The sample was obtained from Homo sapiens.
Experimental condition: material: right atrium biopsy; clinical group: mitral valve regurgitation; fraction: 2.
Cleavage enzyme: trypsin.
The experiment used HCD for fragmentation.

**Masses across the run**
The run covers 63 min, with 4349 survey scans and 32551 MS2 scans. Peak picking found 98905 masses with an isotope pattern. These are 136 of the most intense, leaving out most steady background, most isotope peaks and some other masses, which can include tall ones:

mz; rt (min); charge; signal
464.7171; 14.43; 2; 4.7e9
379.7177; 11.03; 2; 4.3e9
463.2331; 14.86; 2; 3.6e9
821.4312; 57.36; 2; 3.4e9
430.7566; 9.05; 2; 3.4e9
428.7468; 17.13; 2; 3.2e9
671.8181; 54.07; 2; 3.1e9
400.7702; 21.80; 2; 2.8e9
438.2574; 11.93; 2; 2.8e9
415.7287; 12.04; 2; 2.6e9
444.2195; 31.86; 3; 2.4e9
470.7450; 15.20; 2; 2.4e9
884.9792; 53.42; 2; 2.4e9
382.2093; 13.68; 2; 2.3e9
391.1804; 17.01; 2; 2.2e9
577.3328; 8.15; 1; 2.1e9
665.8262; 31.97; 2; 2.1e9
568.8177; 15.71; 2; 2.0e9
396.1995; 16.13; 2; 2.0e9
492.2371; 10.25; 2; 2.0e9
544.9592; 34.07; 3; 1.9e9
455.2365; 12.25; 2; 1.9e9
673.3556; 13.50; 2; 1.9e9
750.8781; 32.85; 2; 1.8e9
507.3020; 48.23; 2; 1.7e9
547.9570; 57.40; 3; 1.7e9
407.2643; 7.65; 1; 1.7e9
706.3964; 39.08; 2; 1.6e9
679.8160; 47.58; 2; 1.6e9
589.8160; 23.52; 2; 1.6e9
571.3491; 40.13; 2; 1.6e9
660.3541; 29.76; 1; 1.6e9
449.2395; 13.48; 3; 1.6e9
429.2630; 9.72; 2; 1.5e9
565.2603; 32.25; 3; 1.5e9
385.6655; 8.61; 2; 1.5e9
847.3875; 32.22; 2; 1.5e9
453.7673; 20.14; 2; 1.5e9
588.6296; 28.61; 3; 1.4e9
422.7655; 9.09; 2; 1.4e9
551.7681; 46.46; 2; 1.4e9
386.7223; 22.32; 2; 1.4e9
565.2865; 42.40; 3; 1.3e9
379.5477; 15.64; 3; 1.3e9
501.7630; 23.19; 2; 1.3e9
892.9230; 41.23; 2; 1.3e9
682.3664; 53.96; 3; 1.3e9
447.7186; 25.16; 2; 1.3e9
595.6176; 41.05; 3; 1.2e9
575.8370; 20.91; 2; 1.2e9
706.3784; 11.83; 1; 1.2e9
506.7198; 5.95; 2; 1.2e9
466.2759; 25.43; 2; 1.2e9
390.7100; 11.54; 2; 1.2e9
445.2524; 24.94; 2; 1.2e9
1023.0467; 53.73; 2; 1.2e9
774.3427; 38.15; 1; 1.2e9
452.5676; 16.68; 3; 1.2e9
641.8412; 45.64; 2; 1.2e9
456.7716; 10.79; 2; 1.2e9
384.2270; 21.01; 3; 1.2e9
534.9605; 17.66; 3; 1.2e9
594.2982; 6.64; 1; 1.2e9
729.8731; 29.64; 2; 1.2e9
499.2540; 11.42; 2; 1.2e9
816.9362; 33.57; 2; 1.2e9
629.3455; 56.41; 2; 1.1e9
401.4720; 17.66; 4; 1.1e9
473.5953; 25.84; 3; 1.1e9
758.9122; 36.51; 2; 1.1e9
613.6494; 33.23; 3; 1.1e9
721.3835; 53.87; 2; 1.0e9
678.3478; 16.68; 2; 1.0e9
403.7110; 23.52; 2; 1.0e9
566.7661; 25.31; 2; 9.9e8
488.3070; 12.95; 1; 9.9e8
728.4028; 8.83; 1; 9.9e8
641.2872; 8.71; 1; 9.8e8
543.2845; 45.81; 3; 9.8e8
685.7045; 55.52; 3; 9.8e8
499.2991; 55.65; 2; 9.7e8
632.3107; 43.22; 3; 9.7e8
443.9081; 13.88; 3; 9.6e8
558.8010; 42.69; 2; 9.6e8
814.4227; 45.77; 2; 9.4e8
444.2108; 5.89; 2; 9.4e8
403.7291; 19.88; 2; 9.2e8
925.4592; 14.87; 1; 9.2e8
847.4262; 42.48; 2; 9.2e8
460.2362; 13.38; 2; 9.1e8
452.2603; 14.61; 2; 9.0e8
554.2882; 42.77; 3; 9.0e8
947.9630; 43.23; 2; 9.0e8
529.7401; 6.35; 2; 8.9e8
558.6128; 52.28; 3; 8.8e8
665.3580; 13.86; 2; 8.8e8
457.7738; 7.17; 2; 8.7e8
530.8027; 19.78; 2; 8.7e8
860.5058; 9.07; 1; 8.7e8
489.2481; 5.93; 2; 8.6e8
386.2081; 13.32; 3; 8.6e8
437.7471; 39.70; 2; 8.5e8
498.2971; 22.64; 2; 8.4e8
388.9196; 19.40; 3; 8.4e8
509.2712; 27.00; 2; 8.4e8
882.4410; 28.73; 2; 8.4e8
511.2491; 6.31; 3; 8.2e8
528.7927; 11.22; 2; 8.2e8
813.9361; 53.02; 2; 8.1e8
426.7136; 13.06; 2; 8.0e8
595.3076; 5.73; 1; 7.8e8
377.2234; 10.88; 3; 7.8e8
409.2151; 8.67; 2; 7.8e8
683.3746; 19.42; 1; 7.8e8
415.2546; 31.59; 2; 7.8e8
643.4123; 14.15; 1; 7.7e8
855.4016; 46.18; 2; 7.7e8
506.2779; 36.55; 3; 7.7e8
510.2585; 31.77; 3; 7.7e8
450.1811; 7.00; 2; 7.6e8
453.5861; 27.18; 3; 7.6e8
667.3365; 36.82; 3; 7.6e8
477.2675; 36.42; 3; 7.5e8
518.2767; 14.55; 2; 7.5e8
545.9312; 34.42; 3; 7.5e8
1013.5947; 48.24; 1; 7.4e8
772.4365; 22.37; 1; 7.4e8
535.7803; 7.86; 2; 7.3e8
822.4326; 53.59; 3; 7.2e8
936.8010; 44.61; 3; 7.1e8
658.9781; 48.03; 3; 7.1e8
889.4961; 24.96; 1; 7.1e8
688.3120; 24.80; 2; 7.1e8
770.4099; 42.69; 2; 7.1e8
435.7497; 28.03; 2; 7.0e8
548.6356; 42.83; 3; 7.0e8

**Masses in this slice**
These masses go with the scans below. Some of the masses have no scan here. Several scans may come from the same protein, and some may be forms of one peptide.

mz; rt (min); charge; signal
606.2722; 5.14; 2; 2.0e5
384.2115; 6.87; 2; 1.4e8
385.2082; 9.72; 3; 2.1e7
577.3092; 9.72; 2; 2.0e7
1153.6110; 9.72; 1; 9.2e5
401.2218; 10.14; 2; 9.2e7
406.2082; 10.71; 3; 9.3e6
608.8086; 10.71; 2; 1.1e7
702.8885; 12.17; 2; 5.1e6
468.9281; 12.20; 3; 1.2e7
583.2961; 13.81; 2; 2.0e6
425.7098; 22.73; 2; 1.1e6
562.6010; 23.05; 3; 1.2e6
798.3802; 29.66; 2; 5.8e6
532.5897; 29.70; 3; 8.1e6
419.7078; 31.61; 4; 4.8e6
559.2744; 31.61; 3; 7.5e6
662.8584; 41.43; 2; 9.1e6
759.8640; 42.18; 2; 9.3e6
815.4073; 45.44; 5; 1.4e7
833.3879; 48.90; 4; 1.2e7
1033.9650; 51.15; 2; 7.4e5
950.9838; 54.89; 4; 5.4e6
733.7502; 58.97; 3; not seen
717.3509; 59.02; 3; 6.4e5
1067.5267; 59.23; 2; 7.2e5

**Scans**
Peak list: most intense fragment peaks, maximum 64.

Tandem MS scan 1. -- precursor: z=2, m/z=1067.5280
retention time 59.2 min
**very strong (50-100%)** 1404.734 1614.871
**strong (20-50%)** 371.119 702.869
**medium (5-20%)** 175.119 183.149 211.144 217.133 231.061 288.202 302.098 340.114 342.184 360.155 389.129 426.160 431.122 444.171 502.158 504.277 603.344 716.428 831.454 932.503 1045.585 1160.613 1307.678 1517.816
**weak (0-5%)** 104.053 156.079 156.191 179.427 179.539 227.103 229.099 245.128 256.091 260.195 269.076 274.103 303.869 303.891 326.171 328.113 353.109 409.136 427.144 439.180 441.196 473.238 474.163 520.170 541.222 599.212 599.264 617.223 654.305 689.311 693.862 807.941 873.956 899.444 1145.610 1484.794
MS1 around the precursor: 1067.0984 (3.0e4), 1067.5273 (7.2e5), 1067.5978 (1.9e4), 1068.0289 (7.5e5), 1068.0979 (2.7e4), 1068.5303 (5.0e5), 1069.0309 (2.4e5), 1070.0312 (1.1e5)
Possible peptides:
* DDASMPLPFDLTDIVSELR (90%)
From: Alpha-ketoglutarate-dependent dioxygenase FTO (FTO, Q9C0B1)
What each peak is:
175.119,y1
288.202,y2
504.277,y4
603.344,y5
716.428,y6
831.454,y7
932.503,y8
1045.585,y9
1160.613,y10
1307.678,y11
1404.734,y12
702.869,y12^2
1517.816,y13
1614.871,y14
807.941,y14^2
231.061,b2
302.098,b3
389.129,b4
520.170,b5
617.223,b6
693.862,y12-18^2
371.119,b4-18
502.158,b5-18
599.212,b6-18
274.103,a3
183.149,internal PL-28
211.144,internal PL
217.133,internal PF-28
229.099,internal MP
245.128,internal PF
342.184,internal MPL
360.155,internal PFD
473.238,internal LPFD
689.311,internal PFDLTD
104.053,Imm-M

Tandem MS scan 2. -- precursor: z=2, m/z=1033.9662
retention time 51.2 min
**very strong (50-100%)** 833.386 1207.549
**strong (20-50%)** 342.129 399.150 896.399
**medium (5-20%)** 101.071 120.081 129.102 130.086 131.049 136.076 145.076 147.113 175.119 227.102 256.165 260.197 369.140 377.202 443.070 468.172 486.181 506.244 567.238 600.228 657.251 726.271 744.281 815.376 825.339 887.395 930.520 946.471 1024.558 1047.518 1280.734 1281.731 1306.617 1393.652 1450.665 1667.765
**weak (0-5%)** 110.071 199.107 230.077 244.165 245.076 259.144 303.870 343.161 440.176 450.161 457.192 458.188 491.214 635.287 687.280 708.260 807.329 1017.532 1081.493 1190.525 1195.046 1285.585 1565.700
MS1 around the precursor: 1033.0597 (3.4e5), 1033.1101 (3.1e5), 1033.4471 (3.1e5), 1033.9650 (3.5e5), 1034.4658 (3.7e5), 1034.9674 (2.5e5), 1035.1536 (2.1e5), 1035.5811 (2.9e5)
Possible peptides:
* QFPEDGSVC[Carbamidomethyl]TLPTEETEK (99%)
From: Spondin-1 (SPON1, Q9HCB6)
What each peak is:
147.113,y1
377.202,y3
506.244,y4
635.287,y5
833.386,y7
946.471,y8
1047.518,y9
1207.549,y10
1306.617,y11
1393.652,y12
1450.665,y13
1565.700,y14
896.399,y16^2
129.102,y1-18
130.086,y1-17
815.376,y7-18
1190.525,y10-17
887.395,y16-18^2
600.228,b5-17
657.251,b6-17
744.281,b7-17
101.071,a1
199.107,internal PT
227.102,internal PE
245.076,internal ED
342.129,internal PED
399.150,internal PEDG
457.192,internal PTEE
486.181,internal PEDGS
687.280,internal PTEETE
120.081,Imm-F

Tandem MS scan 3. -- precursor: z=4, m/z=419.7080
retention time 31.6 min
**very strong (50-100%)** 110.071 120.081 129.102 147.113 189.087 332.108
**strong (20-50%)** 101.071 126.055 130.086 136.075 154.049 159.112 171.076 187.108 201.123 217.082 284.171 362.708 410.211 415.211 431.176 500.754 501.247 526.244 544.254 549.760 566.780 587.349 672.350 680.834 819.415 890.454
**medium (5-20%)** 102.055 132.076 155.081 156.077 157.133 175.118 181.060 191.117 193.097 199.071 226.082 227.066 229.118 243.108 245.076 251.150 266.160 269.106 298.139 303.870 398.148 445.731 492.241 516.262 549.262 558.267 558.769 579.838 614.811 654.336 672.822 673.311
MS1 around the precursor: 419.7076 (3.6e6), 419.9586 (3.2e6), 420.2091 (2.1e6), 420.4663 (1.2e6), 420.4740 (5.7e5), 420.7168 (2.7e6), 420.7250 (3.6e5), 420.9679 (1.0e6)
Possible peptides:
* VSEDLNQAFKEMHK (99%)
From: Cullin-5 (CUL5, Q93034)
What each peak is:
147.113,y1
284.171,y2
415.211,y3
672.350,y5
819.415,y6
410.211,y6^2
890.454,y7
445.731,y7^2
680.834,y11^2
187.108,b2
431.176,b4
544.254,b5
566.780,b10^2
129.102,y1-18
130.086,y1-17
266.160,y2-18
526.244,y4-18
654.336,y5-18
500.754,y8-18^2
501.247,y8-17^2
614.811,y10-17^2
298.139,b3-18
558.267,b10-17^2
159.112,a2
516.262,a5
189.087,internal SE-28
199.071,internal SE-18
201.123,internal DL-28
217.082,internal SE
227.066,internal ED-18
229.118,internal DL
243.108,internal NQ
245.076,internal ED
269.106,internal MH
332.108,internal SED
398.148,internal EMH
101.071,Imm-Q
102.055,Imm-E
110.071,Imm-H
120.081,Imm-F
558.769,b10-17^2+i

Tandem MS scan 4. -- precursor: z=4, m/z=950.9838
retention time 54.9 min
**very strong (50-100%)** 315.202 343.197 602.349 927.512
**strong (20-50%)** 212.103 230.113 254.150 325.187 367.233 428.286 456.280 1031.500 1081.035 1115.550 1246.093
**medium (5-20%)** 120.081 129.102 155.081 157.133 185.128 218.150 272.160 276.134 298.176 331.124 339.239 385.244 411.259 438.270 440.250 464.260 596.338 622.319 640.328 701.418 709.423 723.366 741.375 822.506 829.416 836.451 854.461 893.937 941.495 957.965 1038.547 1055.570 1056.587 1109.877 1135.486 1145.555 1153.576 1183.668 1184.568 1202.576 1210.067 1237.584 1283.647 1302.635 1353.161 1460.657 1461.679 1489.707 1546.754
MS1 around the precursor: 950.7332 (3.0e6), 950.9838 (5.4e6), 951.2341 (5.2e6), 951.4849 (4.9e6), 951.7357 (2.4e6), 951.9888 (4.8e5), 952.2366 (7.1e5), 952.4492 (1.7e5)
Possible peptides: unassigned

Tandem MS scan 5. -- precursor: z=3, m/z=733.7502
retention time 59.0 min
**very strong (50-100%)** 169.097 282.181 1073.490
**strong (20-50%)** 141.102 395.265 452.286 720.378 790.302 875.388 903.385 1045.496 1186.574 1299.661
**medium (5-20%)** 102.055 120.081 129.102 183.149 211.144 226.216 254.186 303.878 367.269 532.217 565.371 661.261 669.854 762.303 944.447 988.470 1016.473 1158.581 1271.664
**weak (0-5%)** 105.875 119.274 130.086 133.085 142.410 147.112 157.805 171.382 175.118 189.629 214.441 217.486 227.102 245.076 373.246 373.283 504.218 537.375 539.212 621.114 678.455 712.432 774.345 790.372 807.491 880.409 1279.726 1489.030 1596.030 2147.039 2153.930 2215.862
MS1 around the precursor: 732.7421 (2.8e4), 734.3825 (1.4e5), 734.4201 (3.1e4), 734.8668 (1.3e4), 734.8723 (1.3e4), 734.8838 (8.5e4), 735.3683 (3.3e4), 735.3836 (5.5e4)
Possible peptides: unidentified

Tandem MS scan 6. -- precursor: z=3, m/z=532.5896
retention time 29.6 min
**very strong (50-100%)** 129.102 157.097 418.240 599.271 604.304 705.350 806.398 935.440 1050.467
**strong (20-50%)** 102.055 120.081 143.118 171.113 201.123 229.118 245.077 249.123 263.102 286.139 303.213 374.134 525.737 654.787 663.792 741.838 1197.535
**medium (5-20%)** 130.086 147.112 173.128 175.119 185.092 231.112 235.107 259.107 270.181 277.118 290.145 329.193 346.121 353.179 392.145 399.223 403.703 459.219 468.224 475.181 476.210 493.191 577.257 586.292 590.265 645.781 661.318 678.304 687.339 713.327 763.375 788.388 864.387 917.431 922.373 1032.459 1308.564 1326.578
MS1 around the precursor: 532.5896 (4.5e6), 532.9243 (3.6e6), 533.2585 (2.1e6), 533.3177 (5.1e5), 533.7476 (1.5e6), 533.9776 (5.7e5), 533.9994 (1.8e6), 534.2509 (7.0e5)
Possible peptides:
* LGVEFDETTADDRK (99%)
From: Fatty acid-binding protein, heart (FABP3, P05413)
What each peak is:
147.112,y1
303.213,y2
418.240,y3
604.304,y5
705.350,y6
353.179,y6^2
806.398,y7
403.703,y7^2
935.440,y8
468.224,y8^2
1050.467,y9
525.737,y9^2
1197.535,y10
599.271,y10^2
1326.578,y11
663.792,y11^2
713.327,y12^2
741.838,y13^2
171.113,b2
270.181,b3
399.223,b4
661.318,b6
129.102,y1-18
130.086,y1-17
586.292,y5-18
687.339,y6-18
788.388,y7-18
917.431,y8-18
459.219,y8-18^2
1032.459,y9-18
590.265,y10-18^2
1308.564,y11-18
654.787,y11-18^2
143.118,a2
157.097,internal GV
201.123,internal VE-28
229.118,internal VE
235.107,internal FD-28
245.077,internal DE
249.123,internal EF-28
259.107,internal EF-18
263.102,internal FD
277.118,internal EF
286.139,internal GVE
346.121,internal DET
374.134,internal EFD-18
392.145,internal EFD
493.191,internal FDET
102.055,Imm-E
120.081,Imm-F

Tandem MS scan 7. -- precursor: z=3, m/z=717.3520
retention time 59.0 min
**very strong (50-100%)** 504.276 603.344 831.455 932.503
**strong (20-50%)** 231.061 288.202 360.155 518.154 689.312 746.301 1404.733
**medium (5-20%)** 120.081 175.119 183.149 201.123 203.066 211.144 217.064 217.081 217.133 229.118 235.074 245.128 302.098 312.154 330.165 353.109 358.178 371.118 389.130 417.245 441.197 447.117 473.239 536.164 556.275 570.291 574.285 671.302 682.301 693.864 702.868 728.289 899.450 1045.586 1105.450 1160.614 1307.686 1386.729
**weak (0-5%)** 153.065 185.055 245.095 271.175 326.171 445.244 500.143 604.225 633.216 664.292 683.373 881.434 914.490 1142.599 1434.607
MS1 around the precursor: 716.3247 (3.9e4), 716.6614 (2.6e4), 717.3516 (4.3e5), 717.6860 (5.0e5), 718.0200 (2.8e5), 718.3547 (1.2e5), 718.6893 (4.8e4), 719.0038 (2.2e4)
Relative to scan 1, this peptide measures about 15.99 Da heavier. Recurring here: that scan's y5, y7, y8, y9, y10, y11, y12 and y12^2. Moved by the same mass: that scan's b5 to 536.164, b6 to 633.216.
Possible peptides:
* DDASM[Oxidation]PLPFDLTDIVSELR (99%)
From: Alpha-ketoglutarate-dependent dioxygenase FTO (FTO, Q9C0B1)
What each peak is:
175.119,y1
288.202,y2
417.245,y3
504.276,y4
603.344,y5
831.455,y7
932.503,y8
1045.586,y9
1160.614,y10
1307.686,y11
1404.733,y12
702.868,y12^2
231.061,b2
302.098,b3
389.130,b4
536.164,b5
633.216,b6
746.301,b7
1105.450,b10
1434.607,b13
271.175,y2-17
914.490,y8-18
1142.599,y10-18
1386.729,y12-18
693.864,y12-18^2
371.118,b4-18
518.154,b5-18
682.301,b7-64
728.289,b7-18
203.066,a2
183.149,internal PL-28
201.123,internal DL-28
211.144,internal PL
217.064,internal SM[Oxidation]-18
217.081,internal TD
217.133,internal PF-28
229.118,internal DL
235.074,internal SM[Oxidation]
245.095,internal M[Oxidation]P
245.128,internal PF
312.154,internal DLT-18
330.165,internal DLT
358.178,internal M[Oxidation]PL
360.155,internal PFD
473.239,internal LPFD
570.291,internal PLPFD
574.285,internal PFDLT
683.373,internal PLPFDL
689.312,internal PFDLTD
120.081,Imm-F

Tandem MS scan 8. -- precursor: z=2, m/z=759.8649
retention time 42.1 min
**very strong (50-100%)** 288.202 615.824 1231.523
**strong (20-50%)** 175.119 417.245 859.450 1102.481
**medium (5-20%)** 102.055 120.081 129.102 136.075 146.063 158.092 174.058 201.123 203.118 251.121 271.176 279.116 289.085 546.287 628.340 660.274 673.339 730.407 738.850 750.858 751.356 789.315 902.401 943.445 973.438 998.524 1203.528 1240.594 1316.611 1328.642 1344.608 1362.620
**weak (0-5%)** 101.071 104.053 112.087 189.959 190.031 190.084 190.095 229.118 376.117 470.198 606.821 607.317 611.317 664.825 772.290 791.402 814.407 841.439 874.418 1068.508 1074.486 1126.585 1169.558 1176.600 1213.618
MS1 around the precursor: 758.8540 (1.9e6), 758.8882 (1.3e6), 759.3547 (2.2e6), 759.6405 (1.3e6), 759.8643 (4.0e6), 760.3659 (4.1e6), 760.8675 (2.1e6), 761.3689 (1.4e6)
Possible peptides:
* [Acetyl]-MDSQRELAEELR (99%)
From: Kelch-like protein 41 (KLHL41, O60662)
What each peak is:
175.119,y1
288.202,y2
417.245,y3
546.287,y4
730.407,y6
859.450,y7
615.824,y10^2
673.339,y11^2
174.058,b1
289.085,b2
376.117,b3
660.274,b5
789.315,b6
902.401,b7
973.438,b8
1102.481,b9
1231.523,b10
1344.608,b11
158.092,y1-17
271.176,y2-17
841.439,y7-18
998.524,y8-17
1126.585,y9-17
1213.618,y10-17
606.821,y10-18^2
607.317,y10-17^2
1328.642,y11-17
664.825,y11-17^2
772.290,b6-17
146.063,a1
1074.486,a9
1203.528,a10
1316.611,a11
750.858,precursor-18^2
751.356,precursor-17^2
101.071,Imm-Q
102.055,Imm-E
104.053,Imm-M
112.087,Imm-R-17

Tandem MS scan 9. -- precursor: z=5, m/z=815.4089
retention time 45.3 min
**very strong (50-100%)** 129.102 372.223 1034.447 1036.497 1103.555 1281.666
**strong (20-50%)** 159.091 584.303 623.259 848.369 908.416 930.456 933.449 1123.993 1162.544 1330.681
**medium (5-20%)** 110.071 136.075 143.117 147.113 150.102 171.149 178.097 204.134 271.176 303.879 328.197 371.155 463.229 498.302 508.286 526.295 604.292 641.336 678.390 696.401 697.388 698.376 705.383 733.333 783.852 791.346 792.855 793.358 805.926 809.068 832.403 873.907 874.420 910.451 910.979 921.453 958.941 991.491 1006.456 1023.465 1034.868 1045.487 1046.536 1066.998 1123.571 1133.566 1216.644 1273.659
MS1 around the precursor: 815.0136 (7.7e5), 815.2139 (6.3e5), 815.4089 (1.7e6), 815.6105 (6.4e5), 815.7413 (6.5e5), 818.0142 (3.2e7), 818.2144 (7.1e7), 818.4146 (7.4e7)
Possible peptides: no peptide assigned

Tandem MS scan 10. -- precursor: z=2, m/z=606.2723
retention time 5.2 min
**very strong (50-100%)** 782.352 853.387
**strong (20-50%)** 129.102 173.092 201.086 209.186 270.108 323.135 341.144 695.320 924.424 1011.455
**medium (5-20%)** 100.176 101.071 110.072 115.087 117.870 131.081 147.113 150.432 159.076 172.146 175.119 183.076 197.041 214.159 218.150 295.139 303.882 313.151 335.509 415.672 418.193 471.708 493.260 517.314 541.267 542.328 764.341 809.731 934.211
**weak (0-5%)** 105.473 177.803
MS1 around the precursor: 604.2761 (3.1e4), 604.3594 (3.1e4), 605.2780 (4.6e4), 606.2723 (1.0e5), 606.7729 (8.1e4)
Possible peptides:
* EASAASSDTSSAK (99%)
From: Microtubule-associated serine/threonine-protein kinase 4 (MAST4, O15021)
What each peak is:
147.113,y1
218.150,y2
493.260,y5
695.320,y7
782.352,y8
853.387,y9
924.424,y10
1011.455,y11
201.086,b2
129.102,y1-18
764.341,y8-18
418.193,y9-18^2
183.076,b2-18
270.108,b3-18
341.144,b4-18
173.092,a2
131.081,internal AS-28
159.076,internal AS

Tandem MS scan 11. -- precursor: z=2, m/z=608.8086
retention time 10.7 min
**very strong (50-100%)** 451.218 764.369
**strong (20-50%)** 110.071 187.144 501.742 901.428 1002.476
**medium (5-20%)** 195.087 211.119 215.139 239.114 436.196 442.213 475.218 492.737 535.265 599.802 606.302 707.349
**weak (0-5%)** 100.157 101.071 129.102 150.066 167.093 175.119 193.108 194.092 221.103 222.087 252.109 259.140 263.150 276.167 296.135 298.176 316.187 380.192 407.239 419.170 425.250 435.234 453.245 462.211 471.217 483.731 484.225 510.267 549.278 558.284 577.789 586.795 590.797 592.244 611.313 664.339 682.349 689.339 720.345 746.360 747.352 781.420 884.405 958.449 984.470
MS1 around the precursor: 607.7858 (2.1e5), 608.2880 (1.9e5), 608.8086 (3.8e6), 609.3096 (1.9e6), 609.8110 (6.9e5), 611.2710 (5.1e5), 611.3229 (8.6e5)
Possible peptides:
* TLTHGTAVC[Carbamidomethyl]TR (99%)
From: Fatty acid-binding protein, heart (FABP3, P05413)
What each peak is:
175.119,y1
276.167,y2
436.196,y3
535.265,y4
606.302,y5
707.349,y6
764.369,y7
901.428,y8
451.218,y8^2
1002.476,y9
501.742,y9^2
558.284,y10^2
215.139,b2
316.187,b3
453.245,b4
510.267,b5
611.313,b6
682.349,b7
781.420,b8
259.140,y2-17
419.170,y3-17
689.339,y6-18
746.360,y7-18
884.405,y8-17
442.213,y8-18^2
984.470,y9-18
492.737,y9-18^2
549.278,y10-18^2
298.176,b3-18
435.234,b4-18
664.339,b7-18
187.144,a2
425.250,a4
599.802,precursor-18^2
167.093,internal HG-28
195.087,internal HG
211.119,internal TH-28
221.103,internal TH-18
239.114,internal TH
296.135,internal THG
110.071,Imm-H

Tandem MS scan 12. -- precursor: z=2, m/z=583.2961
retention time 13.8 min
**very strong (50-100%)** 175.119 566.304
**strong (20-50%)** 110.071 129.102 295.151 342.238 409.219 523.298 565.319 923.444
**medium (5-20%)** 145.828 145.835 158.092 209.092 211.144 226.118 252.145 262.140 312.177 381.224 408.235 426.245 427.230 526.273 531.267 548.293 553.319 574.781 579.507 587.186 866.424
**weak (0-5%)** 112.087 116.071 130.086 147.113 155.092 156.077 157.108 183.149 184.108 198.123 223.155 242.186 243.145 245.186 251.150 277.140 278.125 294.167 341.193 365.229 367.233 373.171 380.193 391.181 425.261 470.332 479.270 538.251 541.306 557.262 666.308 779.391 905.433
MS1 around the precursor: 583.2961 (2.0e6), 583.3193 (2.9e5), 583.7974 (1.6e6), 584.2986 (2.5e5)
Possible peptides:
* NKGSLQFEDK (90%)
From: Cullin-5 (CUL5, Q93034)
What each peak is:
147.113,y1
262.140,y2
391.181,y3
538.251,y4
666.308,y5
779.391,y6
866.424,y7
923.444,y8
526.273,y9^2
243.145,b2
129.102,y1-18
130.086,y1-17
373.171,y3-18
905.433,y8-18
226.118,b2-17
574.781,precursor-17^2

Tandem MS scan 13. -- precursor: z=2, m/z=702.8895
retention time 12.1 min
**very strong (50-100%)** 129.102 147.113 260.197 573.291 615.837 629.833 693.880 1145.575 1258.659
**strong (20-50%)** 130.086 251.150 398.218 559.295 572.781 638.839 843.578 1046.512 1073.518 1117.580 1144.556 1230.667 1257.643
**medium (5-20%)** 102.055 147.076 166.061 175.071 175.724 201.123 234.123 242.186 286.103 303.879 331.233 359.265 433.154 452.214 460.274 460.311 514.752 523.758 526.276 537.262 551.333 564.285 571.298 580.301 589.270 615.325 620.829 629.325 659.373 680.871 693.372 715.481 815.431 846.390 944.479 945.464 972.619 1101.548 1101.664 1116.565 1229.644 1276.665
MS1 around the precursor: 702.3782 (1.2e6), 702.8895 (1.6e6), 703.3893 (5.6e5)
Possible peptides:
* SSEEEKRVTVIK (99%)
From: Isoform 10 of Sorbin and SH3 domain-containing protein 2 (SORBS2, O94875-10) (or a close relative)
What each peak is:
147.113,y1
260.197,y2
359.265,y3
460.311,y4
715.481,y6
843.578,y7
972.619,y8
1101.664,y9
551.333,y9^2
659.373,y11^2
175.071,b2
433.154,b4
846.390,b7
945.464,b8
1046.512,b9
523.758,b9^2
1145.575,b10
573.291,b10^2
1258.659,b11
629.833,b11^2
129.102,y1-18
130.086,y1-17
242.186,y2-18
286.103,b3-18
514.752,b9-18^2
564.285,b10-18^2
620.829,b11-18^2
147.076,a2
1117.580,a10
1230.667,a11
693.880,precursor-18^2
201.123,internal VT
102.055,Imm-E

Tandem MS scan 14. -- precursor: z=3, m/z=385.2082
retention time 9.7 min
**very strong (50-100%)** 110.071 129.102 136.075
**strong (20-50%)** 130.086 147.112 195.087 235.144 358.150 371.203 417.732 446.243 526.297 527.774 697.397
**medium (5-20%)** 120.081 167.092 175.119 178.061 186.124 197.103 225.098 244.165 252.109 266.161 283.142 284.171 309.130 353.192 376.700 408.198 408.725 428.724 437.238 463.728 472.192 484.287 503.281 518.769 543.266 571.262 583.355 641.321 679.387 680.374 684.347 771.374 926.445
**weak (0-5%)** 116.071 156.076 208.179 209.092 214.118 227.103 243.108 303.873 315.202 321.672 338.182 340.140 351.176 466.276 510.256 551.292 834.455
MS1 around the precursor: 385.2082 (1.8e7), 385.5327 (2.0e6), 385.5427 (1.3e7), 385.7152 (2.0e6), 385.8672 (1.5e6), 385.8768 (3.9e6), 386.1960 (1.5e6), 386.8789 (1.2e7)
Possible peptides:
* VYGHNVISHK (99%)
From: Kelch-like protein 41 (KLHL41, O60662)
What each peak is:
147.112,y1
284.171,y2
371.203,y3
484.287,y4
583.355,y5
697.397,y6
834.455,y7
417.732,y7^2
446.243,y8^2
527.774,y9^2
571.262,b5
129.102,y1-18
130.086,y1-17
266.161,y2-18
353.192,y3-18
466.276,y4-18
679.387,y6-18
680.374,y6-17
408.725,y7-18^2
437.238,y8-18^2
518.769,y9-18^2
235.144,a2
543.266,a5
167.092,internal GH-28
186.124,internal NV-28
195.087,internal GH
197.103,internal SH-28
214.118,internal NV
225.098,internal SH
252.109,internal HN
309.130,internal GHN
338.182,internal ISH
351.176,internal HNV
358.150,internal YGH
408.198,internal GHNV
472.192,internal YGHN
110.071,Imm-H
136.075,Imm-Y

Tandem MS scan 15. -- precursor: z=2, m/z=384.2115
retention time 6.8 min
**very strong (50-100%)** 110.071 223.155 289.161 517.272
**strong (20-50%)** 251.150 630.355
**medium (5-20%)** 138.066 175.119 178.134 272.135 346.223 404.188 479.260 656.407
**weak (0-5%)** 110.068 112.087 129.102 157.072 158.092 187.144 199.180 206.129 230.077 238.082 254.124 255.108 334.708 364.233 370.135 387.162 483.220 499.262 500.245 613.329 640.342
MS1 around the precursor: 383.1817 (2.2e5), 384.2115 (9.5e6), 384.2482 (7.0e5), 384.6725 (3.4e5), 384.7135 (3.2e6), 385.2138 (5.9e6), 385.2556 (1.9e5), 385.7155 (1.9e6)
Possible peptides:
* HLGSTPR (25%)
* HLVGGER (20%)
The evidence is split between these peptides.
From: Pre-mRNA-splicing factor ATP-dependent RNA helicase PRP16 (DHX38, Q92620), if the peptide is right
What each peak is (first sequence):
175.119,y1
517.272,y5
630.355,y6
251.150,b2
158.092,y1-17
499.262,y5-18
500.245,y5-17
613.329,y6-17
223.155,a2
110.071,Imm-H
112.087,Imm-R-17

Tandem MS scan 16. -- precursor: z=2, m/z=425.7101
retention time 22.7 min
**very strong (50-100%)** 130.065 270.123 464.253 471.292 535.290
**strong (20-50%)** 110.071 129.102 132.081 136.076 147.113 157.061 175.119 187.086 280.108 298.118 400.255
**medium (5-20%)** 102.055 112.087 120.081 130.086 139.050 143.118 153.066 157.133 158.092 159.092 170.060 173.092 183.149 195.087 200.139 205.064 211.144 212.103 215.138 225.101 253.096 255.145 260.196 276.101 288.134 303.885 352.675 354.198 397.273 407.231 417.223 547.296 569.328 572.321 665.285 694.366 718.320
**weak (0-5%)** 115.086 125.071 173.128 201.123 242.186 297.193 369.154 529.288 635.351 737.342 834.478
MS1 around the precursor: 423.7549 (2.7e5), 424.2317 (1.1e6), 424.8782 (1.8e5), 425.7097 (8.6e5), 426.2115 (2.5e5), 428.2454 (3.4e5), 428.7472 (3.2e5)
Possible peptides:
* EWAGM[Oxidation]LK (99%)
From: Kelch-like protein 41 (KLHL41, O60662)
What each peak is:
147.113,y1
260.196,y2
407.231,y3
464.253,y4
535.290,y5
129.102,y1-18
130.086,y1-17
242.186,y2-18
400.255,y4-64
471.292,y5-64
352.675,y6-17^2
298.118,b2-18
369.154,b3-18
102.055,a1
288.134,a2
276.101,internal AGM[Oxidation]
159.092,Imm-W

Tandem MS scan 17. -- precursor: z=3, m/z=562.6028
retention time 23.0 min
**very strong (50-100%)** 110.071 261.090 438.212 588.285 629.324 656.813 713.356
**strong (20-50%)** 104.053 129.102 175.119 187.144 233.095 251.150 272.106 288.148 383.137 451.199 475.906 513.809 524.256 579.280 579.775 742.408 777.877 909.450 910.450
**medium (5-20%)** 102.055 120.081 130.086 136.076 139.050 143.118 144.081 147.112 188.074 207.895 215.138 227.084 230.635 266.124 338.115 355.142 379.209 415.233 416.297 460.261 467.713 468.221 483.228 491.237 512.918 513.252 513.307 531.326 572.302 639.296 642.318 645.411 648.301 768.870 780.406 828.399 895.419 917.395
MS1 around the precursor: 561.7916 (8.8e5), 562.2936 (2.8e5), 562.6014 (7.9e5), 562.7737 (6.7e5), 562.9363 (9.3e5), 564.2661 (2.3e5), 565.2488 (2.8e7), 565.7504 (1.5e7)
Possible peptides:
* MELHQLTEEDRER (99%)
From: Nesprin-2 (SYNE2, Q8WXH0)
What each peak is:
175.119,y1
460.261,y3
230.635,y3^2
288.148,y4^2
467.713,y7^2
524.256,y8^2
588.285,y9^2
656.813,y10^2
438.212,y10^3
713.356,y11^2
475.906,y11^3
777.877,y12^2
261.090,b2
639.296,b5
917.395,y7-17
579.280,y9-18^2
579.775,y9-17^2
648.301,y10-17^2
768.870,y12-18^2
483.228,b8-17^2
233.095,a2
187.144,internal LT-28
215.138,internal LT
251.150,internal LH
266.124,internal HQ
379.209,internal LHQ
102.055,Imm-E
104.053,Imm-M
110.071,Imm-H

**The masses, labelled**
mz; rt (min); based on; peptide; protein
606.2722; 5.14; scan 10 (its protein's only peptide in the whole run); EASAASSDTSSAK; MAST4 (rests on one peptide)
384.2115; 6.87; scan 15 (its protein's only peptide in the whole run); HLGSTPR (only a guess); DHX38, if the peptide is right (rests on one peptide)
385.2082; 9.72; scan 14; VYGHNVISHK; KLHL41
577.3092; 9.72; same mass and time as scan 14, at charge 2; VYGHNVISHK; KLHL41
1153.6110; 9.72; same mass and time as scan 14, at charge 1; VYGHNVISHK; KLHL41
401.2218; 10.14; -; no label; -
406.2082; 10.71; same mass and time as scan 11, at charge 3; TLTHGTAVC[Carbamidomethyl]TR; FABP3
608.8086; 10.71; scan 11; TLTHGTAVC[Carbamidomethyl]TR; FABP3
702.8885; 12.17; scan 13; SSEEEKRVTVIK; SORBS2 (or a close relative)
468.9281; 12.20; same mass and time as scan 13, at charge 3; SSEEEKRVTVIK; SORBS2 (or a close relative)
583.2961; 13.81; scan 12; NKGSLQFEDK; CUL5
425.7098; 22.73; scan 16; EWAGM[Oxidation]LK; KLHL41
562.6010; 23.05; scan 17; MELHQLTEEDRER; SYNE2
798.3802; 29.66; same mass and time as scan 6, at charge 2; LGVEFDETTADDRK; FABP3
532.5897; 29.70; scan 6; LGVEFDETTADDRK; FABP3
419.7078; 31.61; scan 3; VSEDLNQAFKEMHK; CUL5
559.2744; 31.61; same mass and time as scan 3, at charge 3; VSEDLNQAFKEMHK; CUL5
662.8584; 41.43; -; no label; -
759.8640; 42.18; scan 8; [Acetyl]-MDSQRELAEELR; KLHL41
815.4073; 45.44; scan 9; no label; -
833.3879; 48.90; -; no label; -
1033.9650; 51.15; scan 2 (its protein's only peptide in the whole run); QFPEDGSVC[Carbamidomethyl]TLPTEETEK; SPON1 (rests on one peptide)
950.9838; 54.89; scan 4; no label; -
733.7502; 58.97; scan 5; no label; -
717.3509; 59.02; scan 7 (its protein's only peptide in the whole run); DDASM[Oxidation]PLPFDLTDIVSELR; FTO (rests on one peptide)
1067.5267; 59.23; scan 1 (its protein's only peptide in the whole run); DDASMPLPFDLTDIVSELR; FTO (rests on one peptide)

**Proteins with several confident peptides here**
- Scans 3 and 12: 2 peptides of Cullin-5 (CUL5, Q93034). These scans cover residues 9-18 and 502-515 of its 780 residues.
- Scans 6 and 11: 2 peptides of Fatty acid-binding protein, heart (FABP3, P05413). These scans cover residues 67-80 and 117-127 of its 133 residues.
- Scans 8, 14 and 16: 3 peptides of Kelch-like protein 41 (KLHL41, O60662). These scans cover residues 1-12, 437-446 and 577-583 of its 606 residues.